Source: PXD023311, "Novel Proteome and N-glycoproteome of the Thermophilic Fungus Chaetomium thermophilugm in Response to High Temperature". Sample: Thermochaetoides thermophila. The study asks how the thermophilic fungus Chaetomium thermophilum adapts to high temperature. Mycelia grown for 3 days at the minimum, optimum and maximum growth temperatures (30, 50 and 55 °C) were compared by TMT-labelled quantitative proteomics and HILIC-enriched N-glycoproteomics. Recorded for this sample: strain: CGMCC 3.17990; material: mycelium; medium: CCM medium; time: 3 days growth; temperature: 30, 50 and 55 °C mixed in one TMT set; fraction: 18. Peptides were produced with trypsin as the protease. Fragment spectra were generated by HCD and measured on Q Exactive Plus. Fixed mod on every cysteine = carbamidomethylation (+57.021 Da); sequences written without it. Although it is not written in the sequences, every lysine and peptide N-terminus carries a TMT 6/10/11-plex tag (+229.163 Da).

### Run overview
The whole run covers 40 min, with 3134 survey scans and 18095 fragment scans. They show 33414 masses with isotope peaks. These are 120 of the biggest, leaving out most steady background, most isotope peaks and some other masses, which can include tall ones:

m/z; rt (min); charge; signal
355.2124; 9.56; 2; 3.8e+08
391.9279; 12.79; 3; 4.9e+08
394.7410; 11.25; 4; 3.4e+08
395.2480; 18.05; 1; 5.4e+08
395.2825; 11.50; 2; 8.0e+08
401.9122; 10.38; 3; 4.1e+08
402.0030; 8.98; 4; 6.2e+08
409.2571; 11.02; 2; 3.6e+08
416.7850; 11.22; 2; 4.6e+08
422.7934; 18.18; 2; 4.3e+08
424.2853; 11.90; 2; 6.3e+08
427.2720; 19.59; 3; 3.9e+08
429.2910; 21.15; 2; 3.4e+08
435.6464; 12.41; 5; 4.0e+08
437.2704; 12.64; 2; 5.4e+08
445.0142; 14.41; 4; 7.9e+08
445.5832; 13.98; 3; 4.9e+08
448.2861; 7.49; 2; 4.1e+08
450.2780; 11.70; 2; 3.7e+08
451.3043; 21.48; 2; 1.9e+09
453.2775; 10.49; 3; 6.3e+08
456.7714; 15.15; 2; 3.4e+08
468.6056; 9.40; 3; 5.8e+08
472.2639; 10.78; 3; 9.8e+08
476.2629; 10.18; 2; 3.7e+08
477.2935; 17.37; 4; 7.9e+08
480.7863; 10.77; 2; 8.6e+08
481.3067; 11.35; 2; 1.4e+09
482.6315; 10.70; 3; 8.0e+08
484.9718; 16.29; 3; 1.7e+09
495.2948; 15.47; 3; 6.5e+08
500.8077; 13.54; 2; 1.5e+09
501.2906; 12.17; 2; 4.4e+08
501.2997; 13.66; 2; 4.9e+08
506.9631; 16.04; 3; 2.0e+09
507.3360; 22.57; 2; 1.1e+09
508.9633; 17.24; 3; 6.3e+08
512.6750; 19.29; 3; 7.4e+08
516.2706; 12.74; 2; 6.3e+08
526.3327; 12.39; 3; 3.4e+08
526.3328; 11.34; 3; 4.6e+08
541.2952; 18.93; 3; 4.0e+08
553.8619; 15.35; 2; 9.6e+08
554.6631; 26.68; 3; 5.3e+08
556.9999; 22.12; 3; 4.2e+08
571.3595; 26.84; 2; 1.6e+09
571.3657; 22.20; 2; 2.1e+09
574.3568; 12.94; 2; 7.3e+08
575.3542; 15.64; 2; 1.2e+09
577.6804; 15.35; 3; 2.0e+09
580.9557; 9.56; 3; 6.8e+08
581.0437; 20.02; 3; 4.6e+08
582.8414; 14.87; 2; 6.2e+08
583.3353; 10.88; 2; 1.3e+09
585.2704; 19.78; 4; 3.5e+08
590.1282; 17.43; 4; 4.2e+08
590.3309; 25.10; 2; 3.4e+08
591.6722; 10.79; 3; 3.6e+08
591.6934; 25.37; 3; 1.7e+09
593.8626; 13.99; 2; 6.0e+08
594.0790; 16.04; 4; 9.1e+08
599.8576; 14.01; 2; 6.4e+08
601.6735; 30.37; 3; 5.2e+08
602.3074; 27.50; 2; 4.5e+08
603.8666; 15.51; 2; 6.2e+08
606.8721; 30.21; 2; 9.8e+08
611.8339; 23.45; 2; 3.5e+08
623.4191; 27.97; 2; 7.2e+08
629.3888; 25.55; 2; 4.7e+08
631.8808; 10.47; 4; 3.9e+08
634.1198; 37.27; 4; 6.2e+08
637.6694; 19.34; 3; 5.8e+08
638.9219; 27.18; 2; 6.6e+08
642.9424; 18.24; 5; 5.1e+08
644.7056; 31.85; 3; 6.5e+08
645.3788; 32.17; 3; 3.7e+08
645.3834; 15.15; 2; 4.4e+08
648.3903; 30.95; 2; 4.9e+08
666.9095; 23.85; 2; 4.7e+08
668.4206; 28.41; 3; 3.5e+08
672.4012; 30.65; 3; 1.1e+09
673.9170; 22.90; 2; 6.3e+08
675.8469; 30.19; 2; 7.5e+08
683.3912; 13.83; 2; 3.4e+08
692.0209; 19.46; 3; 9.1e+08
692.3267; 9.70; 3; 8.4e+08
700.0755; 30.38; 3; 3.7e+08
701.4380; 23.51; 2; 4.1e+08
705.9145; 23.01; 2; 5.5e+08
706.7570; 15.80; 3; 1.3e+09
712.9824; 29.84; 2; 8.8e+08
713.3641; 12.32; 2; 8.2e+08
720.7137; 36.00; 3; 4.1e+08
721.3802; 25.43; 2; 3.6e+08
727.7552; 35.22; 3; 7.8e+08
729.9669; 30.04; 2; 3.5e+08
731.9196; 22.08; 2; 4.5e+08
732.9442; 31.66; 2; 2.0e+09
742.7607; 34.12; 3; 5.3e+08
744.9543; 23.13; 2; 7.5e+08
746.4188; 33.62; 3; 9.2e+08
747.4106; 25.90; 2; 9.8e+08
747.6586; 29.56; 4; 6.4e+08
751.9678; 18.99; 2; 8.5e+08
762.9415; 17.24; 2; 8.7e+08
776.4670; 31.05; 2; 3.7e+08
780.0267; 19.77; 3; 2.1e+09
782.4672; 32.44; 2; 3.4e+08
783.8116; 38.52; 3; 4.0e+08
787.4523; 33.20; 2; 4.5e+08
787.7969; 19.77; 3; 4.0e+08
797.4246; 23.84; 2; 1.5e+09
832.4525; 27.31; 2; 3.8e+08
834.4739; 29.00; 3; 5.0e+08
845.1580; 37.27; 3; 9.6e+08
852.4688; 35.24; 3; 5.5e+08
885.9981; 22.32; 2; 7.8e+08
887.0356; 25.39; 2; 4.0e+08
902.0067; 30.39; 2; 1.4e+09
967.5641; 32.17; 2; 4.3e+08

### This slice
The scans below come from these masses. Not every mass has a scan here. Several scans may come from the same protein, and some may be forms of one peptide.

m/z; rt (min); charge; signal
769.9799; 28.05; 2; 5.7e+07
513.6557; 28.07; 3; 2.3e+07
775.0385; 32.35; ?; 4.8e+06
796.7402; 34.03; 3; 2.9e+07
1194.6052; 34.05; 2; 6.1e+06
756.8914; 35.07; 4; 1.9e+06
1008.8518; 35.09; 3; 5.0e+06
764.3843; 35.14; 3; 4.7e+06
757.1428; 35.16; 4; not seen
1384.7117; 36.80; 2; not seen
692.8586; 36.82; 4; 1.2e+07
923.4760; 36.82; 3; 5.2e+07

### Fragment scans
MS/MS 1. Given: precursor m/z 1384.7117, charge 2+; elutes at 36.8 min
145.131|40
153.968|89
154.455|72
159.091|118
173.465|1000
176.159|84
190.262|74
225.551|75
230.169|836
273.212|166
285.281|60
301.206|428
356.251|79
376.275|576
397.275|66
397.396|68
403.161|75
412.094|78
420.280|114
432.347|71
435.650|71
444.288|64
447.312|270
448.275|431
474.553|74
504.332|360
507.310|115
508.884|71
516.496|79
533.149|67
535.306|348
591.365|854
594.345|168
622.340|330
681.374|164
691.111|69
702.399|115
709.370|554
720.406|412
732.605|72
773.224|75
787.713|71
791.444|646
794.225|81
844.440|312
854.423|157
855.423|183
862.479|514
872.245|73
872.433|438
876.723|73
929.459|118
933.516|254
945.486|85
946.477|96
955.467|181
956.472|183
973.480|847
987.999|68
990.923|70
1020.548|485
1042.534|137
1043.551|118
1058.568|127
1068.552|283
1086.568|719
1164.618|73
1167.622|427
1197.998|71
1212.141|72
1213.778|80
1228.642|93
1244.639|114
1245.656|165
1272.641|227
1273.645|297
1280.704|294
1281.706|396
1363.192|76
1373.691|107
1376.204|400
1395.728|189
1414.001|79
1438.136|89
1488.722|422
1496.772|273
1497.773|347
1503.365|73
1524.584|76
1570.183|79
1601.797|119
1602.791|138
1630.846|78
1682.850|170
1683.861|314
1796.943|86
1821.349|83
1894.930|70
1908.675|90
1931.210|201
Hits: {"AFSSSYTLWTDIFSAAAESGAK": "99%"}
Ions assigned:
y4	591.37
b7	973.48
intact tag	230.17
b8	1086.57
y6	791.44
y1	376.28
b5	709.37
y7	862.48
y9	1020.55
b6	872.43
b2	448.28
b1	301.21
y10	1167.62
b11	1488.72
y5	720.41
prec-NH3 2+	1376.20
y11 isotope	1281.71
y3	504.33
b3	535.31
y13 isotope	1497.77
b4	622.34
y14 isotope	1683.86
a6	844.44
b9 isotope	1273.65
y11	1280.70
b8-H2O	1068.55
y13	1496.77
y2	447.31
y8	933.52
b9	1272.64
y12	1395.73
b7-H2O isotope	956.47
b7-H2O	955.47
y14	1682.85
a4	594.35
a1	273.21
a5	681.37
b6-H2O	854.42
b12 isotope	1602.79
a8	1058.57
b12	1601.80
imm(W)	159.09
a3	507.31
y5-H2O	702.40
a2	420.28
b10	1373.69
a7	945.49
WTD internal	403.16

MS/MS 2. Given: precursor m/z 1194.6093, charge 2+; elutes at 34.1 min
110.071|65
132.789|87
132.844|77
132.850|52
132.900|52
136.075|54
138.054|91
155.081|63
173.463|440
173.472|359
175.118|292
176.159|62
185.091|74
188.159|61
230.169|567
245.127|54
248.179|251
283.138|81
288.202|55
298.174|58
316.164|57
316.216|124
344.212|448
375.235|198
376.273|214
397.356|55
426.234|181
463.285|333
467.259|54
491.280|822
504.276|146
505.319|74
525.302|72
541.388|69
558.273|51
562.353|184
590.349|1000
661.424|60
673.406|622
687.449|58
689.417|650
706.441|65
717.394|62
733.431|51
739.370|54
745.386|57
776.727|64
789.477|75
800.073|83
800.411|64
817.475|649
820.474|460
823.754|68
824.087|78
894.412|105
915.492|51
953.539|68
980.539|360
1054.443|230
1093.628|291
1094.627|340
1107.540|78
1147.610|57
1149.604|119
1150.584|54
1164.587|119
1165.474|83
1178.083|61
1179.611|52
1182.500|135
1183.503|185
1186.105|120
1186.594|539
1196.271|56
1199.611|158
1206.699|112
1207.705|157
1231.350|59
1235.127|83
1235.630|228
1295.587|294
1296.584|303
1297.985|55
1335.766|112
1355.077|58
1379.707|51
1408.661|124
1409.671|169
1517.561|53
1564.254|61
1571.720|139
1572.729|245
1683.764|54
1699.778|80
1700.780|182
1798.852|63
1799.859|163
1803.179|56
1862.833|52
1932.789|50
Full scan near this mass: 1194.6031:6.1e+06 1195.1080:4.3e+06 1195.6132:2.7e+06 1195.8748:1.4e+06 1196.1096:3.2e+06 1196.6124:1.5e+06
Hits: {"NFVVQYILQCSSSEESLR": "99%"}
Ions assigned:
b3	590.35
b2	491.28
b4	689.42
b5	817.48
intact tag	230.17
b1	344.21
b6	980.54
b7 isotope	1094.63
a2	463.29
y11 isotope	1296.58
y11	1295.59
y1	175.12
b7	1093.63
y13 isotope	1572.73
y9	1054.44
y3	375.24
y10 isotope	1183.50
a3	562.35
y12 isotope	1409.67
b8 isotope	1207.71
y4	504.28
y13	1571.72
y10	1182.50
a1	316.22
y12	1408.66
b8	1206.70
y8	894.41
y10-NH3	1165.47
y14	1699.78
a5	789.48
y15	1798.85
a4	661.42
y2	288.20
imm(Y)	136.08

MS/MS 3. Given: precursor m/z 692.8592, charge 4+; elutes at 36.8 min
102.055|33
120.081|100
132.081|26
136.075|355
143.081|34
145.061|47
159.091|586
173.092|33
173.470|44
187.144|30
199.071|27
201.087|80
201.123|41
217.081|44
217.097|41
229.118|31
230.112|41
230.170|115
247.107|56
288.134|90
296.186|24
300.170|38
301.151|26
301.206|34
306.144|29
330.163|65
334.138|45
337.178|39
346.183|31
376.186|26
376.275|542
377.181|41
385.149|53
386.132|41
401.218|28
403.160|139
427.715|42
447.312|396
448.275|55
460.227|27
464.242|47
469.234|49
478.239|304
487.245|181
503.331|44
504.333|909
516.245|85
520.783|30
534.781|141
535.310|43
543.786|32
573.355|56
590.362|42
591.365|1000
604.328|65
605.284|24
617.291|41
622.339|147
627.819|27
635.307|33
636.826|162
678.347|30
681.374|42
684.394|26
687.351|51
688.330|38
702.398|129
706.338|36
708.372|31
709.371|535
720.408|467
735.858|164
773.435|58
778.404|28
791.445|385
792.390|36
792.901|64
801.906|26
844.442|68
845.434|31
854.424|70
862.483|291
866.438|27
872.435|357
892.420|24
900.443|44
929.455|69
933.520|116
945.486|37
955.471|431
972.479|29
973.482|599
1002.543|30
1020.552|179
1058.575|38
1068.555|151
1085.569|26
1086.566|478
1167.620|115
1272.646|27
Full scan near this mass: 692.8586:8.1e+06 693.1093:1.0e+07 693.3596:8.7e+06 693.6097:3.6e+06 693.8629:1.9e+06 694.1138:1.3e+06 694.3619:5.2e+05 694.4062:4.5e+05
The same neutral mass as scan 1, in a different charge state and at about the same time. Shared peaks include scan 1's y3, y4, y5, y6, y7, y8, y9 and y10.
Hits: {"AFSSSYTLWTDIFSAAAESGAK": "99%"}
Ions assigned:
y4	591.37
y3	504.33
b7	973.48
imm(W)	159.09
y1	376.28
b5	709.37
b8	1086.57
y5	720.41
b7-H2O	955.47
y2	447.31
y6	791.45
b6	872.44
imm(Y)	136.08
y7	862.48
y9	1020.55
b8-H2O	1068.56
b4	622.34
WTD internal	403.16
y5-H2O	702.40
y8	933.52
intact tag	230.17
y10	1167.62
imm(F)	120.08
WT internal	288.13
LWTD internal	516.25
AE internal	201.09
b6-H2O	854.42
a6	844.44
TDI internal	330.16
b4-H2O	604.33
y6-H2O	773.44
y4-H2O	573.36
b2	448.28
WTD-H2O internal	385.15
SG internal	145.06
TD internal	217.08
b3	535.31
a5	681.37
DI-CO internal	201.12
FSAA internal	377.18
SAA internal	230.11
LW internal	300.17
a8	1058.58
a7	945.49
b1	301.21
AA internal	143.08
AE-CO internal	173.09
imm(E)	102.06
DI internal	229.12
y9-H2O	1002.54
FSA internal	306.14
TLW internal	401.22
TD-H2O internal	199.07
b9	1272.65
SAAA internal	301.15
DIF internal	376.19
y4 2+	296.19

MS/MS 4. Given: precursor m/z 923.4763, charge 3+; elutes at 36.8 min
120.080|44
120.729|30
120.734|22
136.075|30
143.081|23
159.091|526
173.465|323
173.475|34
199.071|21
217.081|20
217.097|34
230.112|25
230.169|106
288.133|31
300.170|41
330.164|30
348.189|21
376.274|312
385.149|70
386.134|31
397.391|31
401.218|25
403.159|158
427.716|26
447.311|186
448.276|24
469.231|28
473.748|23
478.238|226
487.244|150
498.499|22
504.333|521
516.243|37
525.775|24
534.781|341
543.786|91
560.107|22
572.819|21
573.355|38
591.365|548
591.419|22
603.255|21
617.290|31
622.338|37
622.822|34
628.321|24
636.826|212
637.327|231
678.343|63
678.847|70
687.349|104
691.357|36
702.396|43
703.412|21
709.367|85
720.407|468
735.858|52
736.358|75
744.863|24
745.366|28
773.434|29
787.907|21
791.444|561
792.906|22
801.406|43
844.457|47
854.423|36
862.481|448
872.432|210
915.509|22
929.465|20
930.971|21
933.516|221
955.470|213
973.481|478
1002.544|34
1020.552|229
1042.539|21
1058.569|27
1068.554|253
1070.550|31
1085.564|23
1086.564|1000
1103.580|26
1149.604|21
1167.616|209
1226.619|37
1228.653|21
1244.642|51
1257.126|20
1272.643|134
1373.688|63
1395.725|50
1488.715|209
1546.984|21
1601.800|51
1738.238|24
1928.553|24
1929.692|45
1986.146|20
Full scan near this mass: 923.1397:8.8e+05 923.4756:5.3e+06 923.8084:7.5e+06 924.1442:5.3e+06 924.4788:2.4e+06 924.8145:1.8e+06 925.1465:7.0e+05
The same neutral mass as scan 3, in a different charge state and at about the same time. Recurring here: that scan's y3, y4, y5, y6, y7, y8, y9 and y10.
Hits: {"AFSSSYTLWTDIFSAAAESGAK": "99%"}
Ions assigned:
b8	1086.56
y6	791.44
y4	591.37
imm(W)	159.09
y3	504.33
b7	973.48
y5	720.41
y7	862.48
y1	376.27
b8-H2O	1068.55
y9	1020.55
y8	933.52
b7-H2O	955.47
b6	872.43
b11	1488.72
y10	1167.62
y2	447.31
WTD internal	403.16
b9	1272.64
intact tag	230.17
b5	709.37
WTD-H2O internal	385.15
b10	1373.69
a9	1244.64
b12	1601.80
y12	1395.73
imm(F)	120.08
y5-H2O	702.40
LW internal	300.17
y4-H2O	573.36
b4	622.34
LWTD internal	516.24
b6-H2O	854.42
b5-H2O	691.36
y9-H2O	1002.54
WT internal	288.13
TDI internal	330.16
imm(Y)	136.08
y6-H2O	773.43
a8	1058.57
SAA internal	230.11
TLW internal	401.22
b2	448.28
AA internal	143.08
y8-H2O	915.51
TD-H2O internal	199.07
IFS internal	348.19
y10-H2O	1149.60
TD internal	217.08

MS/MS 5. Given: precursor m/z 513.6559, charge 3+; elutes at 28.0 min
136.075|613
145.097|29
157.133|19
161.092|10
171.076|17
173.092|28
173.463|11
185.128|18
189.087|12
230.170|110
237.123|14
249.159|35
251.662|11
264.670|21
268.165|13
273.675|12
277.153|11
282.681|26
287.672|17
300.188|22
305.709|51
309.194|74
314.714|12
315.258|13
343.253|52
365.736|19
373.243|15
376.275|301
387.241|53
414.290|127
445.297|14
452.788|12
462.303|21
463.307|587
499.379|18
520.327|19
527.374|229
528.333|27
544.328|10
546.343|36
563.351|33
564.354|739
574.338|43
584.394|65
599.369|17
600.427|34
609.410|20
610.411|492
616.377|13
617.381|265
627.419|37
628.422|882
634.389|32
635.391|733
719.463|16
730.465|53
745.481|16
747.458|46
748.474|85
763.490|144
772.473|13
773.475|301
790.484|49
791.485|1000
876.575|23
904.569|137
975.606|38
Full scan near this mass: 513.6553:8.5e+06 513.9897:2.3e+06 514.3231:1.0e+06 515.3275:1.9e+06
Hits: {"LALTYIATSK": "99%"}
Ions assigned:
b5	791.49
b4	628.42
y3	564.35
y4	635.39
imm(Y)	136.08
y2	463.31
b4-H2O	610.41
y1	376.28
b5-H2O	773.48
y4-H2O	617.38
b3	527.37
a5	763.49
b6	904.57
b2	414.29
intact tag	230.17
y5	748.47
y4-H2O 2+	309.19
y5-H2O	730.47
b1	343.25
b7	975.61
y3-H2O	546.34
YI-CO internal	249.16
a4	600.43
AT-CO internal	145.10
AT internal	173.09
y3 2+	282.68
a6	876.58
AL-CO internal	157.13
y5-H2O 2+	365.74
a3	499.38
AL internal	185.13
TS-H2O internal	171.08
y2-H2O	445.30
a1	315.26
TS internal	189.09
y3-H2O 2+	273.68
YI internal	277.15
TS-CO internal	161.09

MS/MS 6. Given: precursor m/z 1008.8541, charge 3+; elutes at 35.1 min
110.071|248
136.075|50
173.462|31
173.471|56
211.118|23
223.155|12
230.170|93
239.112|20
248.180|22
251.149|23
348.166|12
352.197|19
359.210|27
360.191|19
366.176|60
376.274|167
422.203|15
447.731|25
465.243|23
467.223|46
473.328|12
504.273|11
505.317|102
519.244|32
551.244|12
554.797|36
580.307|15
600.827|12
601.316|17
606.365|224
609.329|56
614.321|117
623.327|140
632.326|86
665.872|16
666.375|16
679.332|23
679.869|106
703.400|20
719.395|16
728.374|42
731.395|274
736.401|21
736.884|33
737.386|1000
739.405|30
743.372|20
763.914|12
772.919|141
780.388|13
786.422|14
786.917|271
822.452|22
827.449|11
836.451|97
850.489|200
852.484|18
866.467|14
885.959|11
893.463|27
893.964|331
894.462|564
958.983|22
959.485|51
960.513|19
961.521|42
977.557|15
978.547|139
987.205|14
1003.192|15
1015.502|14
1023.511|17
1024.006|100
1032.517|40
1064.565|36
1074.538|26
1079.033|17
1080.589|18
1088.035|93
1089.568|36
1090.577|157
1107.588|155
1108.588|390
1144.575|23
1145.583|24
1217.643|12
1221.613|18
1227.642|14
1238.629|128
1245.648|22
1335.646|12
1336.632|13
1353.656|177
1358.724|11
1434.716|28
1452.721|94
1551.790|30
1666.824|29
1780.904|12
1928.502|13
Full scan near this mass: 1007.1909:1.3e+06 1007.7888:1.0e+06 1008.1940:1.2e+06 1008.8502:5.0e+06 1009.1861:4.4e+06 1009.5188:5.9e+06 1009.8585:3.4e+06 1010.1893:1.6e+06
Hits: {"ECLVYLTHLDVVDMEQIMTEK": "99%"}
Ions assigned:
b10 2+	737.39
b5	894.46
b7	1108.59
b13 2+	893.96
b4	731.40
b11 2+	786.92
imm(H)	110.07
y3	606.37
y5	850.49
y9	1353.66
y1	376.27
b7-H2O	1090.58
y7	1107.59
b8 2+	623.33
y6	978.55
y8	1238.63
b3-H2O	614.32
b9 2+	679.87
y2	505.32
b15 2+	1024.01
b12 2+	836.45
y10	1452.72
b16 2+	1088.04
intact tag	230.17
b3	632.33
HLD internal	366.18
b14 2+	959.49
imm(Y)	136.08
THLD internal	467.22
b10-H2O 2+	728.37
y6-NH3	961.52
b2	519.24
y11	1551.79
y12	1666.82
y10-H2O	1434.72
b1	359.21
b17 2+	1144.58
TH-CO internal	211.12
HLDV internal	465.24
HL internal	251.15
b8	1245.65
y14 2+	958.98
TH internal	239.11
a4	703.40
LTH internal	352.20
a7	1080.59
y8-NH3	1221.61
b16-H2O 2+	1079.03
y4-H2O	719.40
a5	866.47
b8-H2O	1227.64
y9-NH3	1336.63
HL-CO internal	223.16
y9-H2O	1335.65
b12-H2O 2+	827.45
b9	1358.72

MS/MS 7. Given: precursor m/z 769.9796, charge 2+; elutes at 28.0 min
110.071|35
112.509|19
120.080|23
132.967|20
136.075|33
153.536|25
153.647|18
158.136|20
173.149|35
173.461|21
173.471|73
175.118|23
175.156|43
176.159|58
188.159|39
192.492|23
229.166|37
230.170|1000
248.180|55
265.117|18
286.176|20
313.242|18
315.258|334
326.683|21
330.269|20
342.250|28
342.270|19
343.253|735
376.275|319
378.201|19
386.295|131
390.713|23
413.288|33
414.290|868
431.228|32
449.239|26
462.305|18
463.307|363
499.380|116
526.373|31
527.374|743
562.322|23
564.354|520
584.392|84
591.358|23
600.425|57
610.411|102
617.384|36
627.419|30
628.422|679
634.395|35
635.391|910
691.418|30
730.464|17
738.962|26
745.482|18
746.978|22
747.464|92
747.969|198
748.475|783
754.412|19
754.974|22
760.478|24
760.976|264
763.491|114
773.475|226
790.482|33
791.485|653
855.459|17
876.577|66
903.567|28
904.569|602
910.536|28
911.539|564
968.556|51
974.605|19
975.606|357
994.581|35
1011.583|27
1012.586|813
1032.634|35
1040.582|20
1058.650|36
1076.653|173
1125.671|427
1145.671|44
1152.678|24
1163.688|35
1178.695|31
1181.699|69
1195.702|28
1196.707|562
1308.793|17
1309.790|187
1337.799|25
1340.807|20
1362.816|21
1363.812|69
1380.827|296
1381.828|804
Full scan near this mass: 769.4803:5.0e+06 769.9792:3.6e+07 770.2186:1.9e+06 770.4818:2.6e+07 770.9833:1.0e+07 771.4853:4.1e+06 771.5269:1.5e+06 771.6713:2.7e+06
Same neutral mass as scan 5, in a different charge state and at about the same time. Shared peaks include that scan's b5, b6, b7, y1, y2, y3, y4 and y5.
Hits: {"LALTYIATSK": "99%"}
Ions assigned:
intact tag	230.17
y4	635.39
b2	414.29
y7	1012.59
y5	748.48
b3	527.37
b1	343.25
b4	628.42
b5	791.49
b6	904.57
y6	911.54
y9	1196.71
y3	564.35
y8	1125.67
y2	463.31
b7	975.61
a1	315.26
y1	376.28
prec-H2O 2+	760.98
b5-H2O	773.48
b8	1076.65
a2	386.30
a3	499.38
a5	763.49
b4-H2O	610.41
a6	876.58
a4	600.43
b9-H2O	1145.67
y4-H2O	617.38
b8-H2O	1058.65
y7-H2O	994.58
b9	1163.69
imm(Y)	136.08
y9-H2O	1178.70
ALTY internal	449.24
ALT internal	286.18
LTY internal	378.20
TY internal	265.12
y5-H2O	730.46

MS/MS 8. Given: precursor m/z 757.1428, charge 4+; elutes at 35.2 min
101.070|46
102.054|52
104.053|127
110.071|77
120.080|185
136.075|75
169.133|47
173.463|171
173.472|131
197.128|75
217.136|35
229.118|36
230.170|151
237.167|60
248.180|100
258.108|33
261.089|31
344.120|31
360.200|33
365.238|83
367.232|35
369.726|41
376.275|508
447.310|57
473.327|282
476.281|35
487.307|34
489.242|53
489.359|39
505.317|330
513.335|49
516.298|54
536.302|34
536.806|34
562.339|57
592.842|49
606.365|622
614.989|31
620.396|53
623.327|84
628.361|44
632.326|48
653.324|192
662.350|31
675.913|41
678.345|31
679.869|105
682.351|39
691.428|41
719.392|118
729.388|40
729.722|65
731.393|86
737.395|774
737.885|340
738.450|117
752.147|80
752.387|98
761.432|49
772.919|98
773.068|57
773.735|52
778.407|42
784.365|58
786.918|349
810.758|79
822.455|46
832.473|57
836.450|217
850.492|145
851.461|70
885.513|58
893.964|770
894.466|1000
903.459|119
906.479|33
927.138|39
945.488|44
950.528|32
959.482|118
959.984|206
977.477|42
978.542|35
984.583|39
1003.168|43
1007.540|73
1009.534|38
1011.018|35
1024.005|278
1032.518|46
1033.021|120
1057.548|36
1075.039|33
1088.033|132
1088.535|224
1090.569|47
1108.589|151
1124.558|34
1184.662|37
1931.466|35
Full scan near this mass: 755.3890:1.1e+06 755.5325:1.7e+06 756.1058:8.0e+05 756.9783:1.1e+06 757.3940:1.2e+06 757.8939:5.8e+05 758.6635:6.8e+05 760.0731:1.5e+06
Hits: {"ECLVYLTHLDVVDMEQIMTEK with an M+1 precursor": "99%"}
Ions assigned:
b13 2+ isotope	894.47
b13 2+	893.96
y3	606.37
y1	376.28
b11 2+	786.92
y2	505.32
b15 2+	1024.01
b16 2+ isotope	1088.54
b12 2+	836.45
b14 2+ isotope	959.98
intact tag	230.17
b7	1108.59
y5	850.49
b16 2+	1088.03
imm(M)	104.05
b14 2+	959.48
y4-H2O	719.39
b9 2+	679.87
prec-H2O 4+	752.39
b4	731.39
b8 2+	623.33
imm(H)	110.07
imm(Y)	136.08
b6	1007.54
y5-H2O	832.47
imm(E)	102.05
b3	632.33
b7-H2O	1090.57
imm(Q)	101.07
LD internal	229.12
y6	978.54
y2-H2O	487.31
EQ internal	258.11
y4-H2O 2+	360.20
ME internal	261.09

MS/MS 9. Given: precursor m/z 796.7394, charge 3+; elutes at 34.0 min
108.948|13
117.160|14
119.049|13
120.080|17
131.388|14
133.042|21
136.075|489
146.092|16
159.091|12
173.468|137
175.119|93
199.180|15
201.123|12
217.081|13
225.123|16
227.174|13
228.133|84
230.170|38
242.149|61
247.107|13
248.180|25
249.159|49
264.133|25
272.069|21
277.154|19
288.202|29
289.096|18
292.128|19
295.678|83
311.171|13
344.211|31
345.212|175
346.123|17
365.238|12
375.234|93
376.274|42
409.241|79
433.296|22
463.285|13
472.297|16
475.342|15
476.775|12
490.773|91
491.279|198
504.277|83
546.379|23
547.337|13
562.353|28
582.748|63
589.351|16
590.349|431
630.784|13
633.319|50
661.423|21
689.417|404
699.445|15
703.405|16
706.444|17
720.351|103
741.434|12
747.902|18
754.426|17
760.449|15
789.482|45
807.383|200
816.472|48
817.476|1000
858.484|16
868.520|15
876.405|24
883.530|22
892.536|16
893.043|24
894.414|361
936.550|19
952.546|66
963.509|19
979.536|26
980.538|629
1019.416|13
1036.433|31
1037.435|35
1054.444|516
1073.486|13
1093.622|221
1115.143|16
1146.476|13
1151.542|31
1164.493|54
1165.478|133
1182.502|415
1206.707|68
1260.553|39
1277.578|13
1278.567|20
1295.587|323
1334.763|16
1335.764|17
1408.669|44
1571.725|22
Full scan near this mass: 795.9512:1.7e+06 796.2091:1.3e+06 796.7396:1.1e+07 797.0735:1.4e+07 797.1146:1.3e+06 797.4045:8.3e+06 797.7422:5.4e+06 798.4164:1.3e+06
The same neutral mass as scan 2, at another charge and at about the same time. The peaks in common include scan 2's y3, y4, y8, y9, y10, y11, y12 and y13.
Hits: {"NFVVQYILQCSSSEESLR": "99%"}
Ions assigned:
b5	817.48
b6	980.54
y9	1054.44
imm(Y)	136.08
b3	590.35
y10	1182.50
b4	689.42
y8	894.41
y11	1295.59
b7	1093.62
y7	807.38
b2	491.28
y10-NH3	1165.48
y6	720.35
y3	375.23
y1	175.12
VQ internal	228.13
y4	504.28
b8	1206.71
a6	952.55
y10-H2O 2+	582.75
LQ internal	242.15
y10-H2O	1164.49
y5	633.32
YI-CO internal	249.16
a5	789.48
y12	1408.67
intact tag	230.17
y9-H2O isotope	1037.44
b1	344.21
y9-H2O	1036.43
y2	288.20
a3	562.35
QY-CO internal	264.13
y8-H2O	876.41
y13	1571.73
a4	661.42
imm(C(cam))	133.04
y11-NH3	1278.57
QY internal	292.13
b6-NH3	963.51
YI internal	277.15
QC internal	289.10
SEE internal	346.12
b9 isotope	1335.76
imm(F)	120.08
b9	1334.76
IL-CO internal	199.18
a2	463.29
IL internal	227.17
SE internal	217.08
y11-H2O	1277.58
SL internal	201.12

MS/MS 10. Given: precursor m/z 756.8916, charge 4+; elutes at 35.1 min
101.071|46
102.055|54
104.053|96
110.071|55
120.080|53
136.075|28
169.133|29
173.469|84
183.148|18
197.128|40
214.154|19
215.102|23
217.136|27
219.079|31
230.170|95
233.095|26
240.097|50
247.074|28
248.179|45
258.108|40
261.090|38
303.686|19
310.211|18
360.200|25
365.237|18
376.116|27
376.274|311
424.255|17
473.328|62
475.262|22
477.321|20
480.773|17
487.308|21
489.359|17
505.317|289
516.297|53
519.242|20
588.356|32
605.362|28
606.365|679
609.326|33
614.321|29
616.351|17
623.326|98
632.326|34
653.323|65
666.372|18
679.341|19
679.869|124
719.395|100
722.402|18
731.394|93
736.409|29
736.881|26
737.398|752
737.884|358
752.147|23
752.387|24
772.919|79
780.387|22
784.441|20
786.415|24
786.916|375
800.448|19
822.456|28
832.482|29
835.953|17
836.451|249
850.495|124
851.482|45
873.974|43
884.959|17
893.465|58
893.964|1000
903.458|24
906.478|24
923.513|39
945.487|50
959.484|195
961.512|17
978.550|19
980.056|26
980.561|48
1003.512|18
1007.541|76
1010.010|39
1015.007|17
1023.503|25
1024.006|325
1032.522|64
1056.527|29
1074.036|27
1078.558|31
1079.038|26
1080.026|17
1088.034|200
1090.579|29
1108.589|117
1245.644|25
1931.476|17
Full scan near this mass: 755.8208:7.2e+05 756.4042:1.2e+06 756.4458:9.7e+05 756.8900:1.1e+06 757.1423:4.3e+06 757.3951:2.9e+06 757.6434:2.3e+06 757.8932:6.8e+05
The same neutral mass as scan 6, in a different charge state and at about the same time. The peaks in common include scan 6's b14 2+, b15 2+, b16 2+, y1, y2, y3, y5 and y6.
Hits: {"ECLVYLTHLDVVDMEQIMTEK": "99%"}
Ions assigned:
b13 2+	893.96
y4	737.40
y3	606.37
b11 2+	786.92
b15 2+	1024.01
y1	376.27
y2	505.32
b12 2+	836.45
b16 2+	1088.03
b14 2+	959.48
b9 2+	679.87
y5	850.50
b7	1108.59
y4-H2O	719.40
b8 2+	623.33
imm(M)	104.05
intact tag	230.17
b4	731.39
b6	1007.54
imm(H)	110.07
imm(E)	102.06
EQ-H2O internal	240.10
imm(Q)	101.07
EQ internal	258.11
ME internal	261.09
b3	632.33
y3-H2O	588.36
DM-CO internal	219.08
b7-H2O	1090.58
y5-H2O	832.48
b3-H2O	614.32
DM internal	247.07
imm(Y)	136.08
DME internal	376.12
b16-H2O 2+	1079.04
MT internal	233.10
y4-H2O 2+	360.20
b8	1245.64
prec-H2O 4+	752.39
DV internal	215.10
y2-H2O	487.31
b2	519.24
y3 2+	303.69
y6	978.55
y6-NH3	961.51
b13-H2O 2+	884.96
b15-H2O 2+	1015.01
y6-H2O 2+	480.77

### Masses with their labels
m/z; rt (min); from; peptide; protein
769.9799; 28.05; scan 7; LALTYIATSK; Homoserine dehydrogenase (G0S8X8)
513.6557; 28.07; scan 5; LALTYIATSK; Homoserine dehydrogenase (G0S8X8)
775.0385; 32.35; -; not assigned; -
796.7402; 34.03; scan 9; NFVVQYILQCSSSEESLR; Exportin-1 C-terminal domain-containing protein (G0RZB7)
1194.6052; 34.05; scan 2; NFVVQYILQCSSSEESLR; Exportin-1 C-terminal domain-containing protein (G0RZB7)
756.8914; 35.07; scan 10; ECLVYLTHLDVVDMEQIMTEK; Exportin-1 C-terminal domain-containing protein (G0RZB7)
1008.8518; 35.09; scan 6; ECLVYLTHLDVVDMEQIMTEK; Exportin-1 C-terminal domain-containing protein (G0RZB7)
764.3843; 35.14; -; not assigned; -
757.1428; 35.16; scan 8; ECLVYLTHLDVVDMEQIMTEK with an M+1 precursor; Exportin-1 C-terminal domain-containing protein (G0RZB7)
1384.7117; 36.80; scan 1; AFSSSYTLWTDIFSAAAESGAK; Homoserine dehydrogenase (G0S8X8)
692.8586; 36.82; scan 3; AFSSSYTLWTDIFSAAAESGAK; Homoserine dehydrogenase (G0S8X8)
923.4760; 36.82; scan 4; AFSSSYTLWTDIFSAAAESGAK; Homoserine dehydrogenase (G0S8X8)

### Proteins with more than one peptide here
- Scans 1, 3, 4, 5 and 7: 2 peptides of Homoserine dehydrogenase (CTHT_0043810, G0S8X8, Chaetomium thermophilum). These scans cover residues 37-46 and 122-143 of its 366 residues.
- Scans 2, 6, 8, 9 and 10: 2 peptides of Exportin-1 C-terminal domain-containing protein (CTHT_0002400, G0RZB7, Chaetomium thermophilum). These scans cover residues 50-67 and 422-442 of its 1043 residues.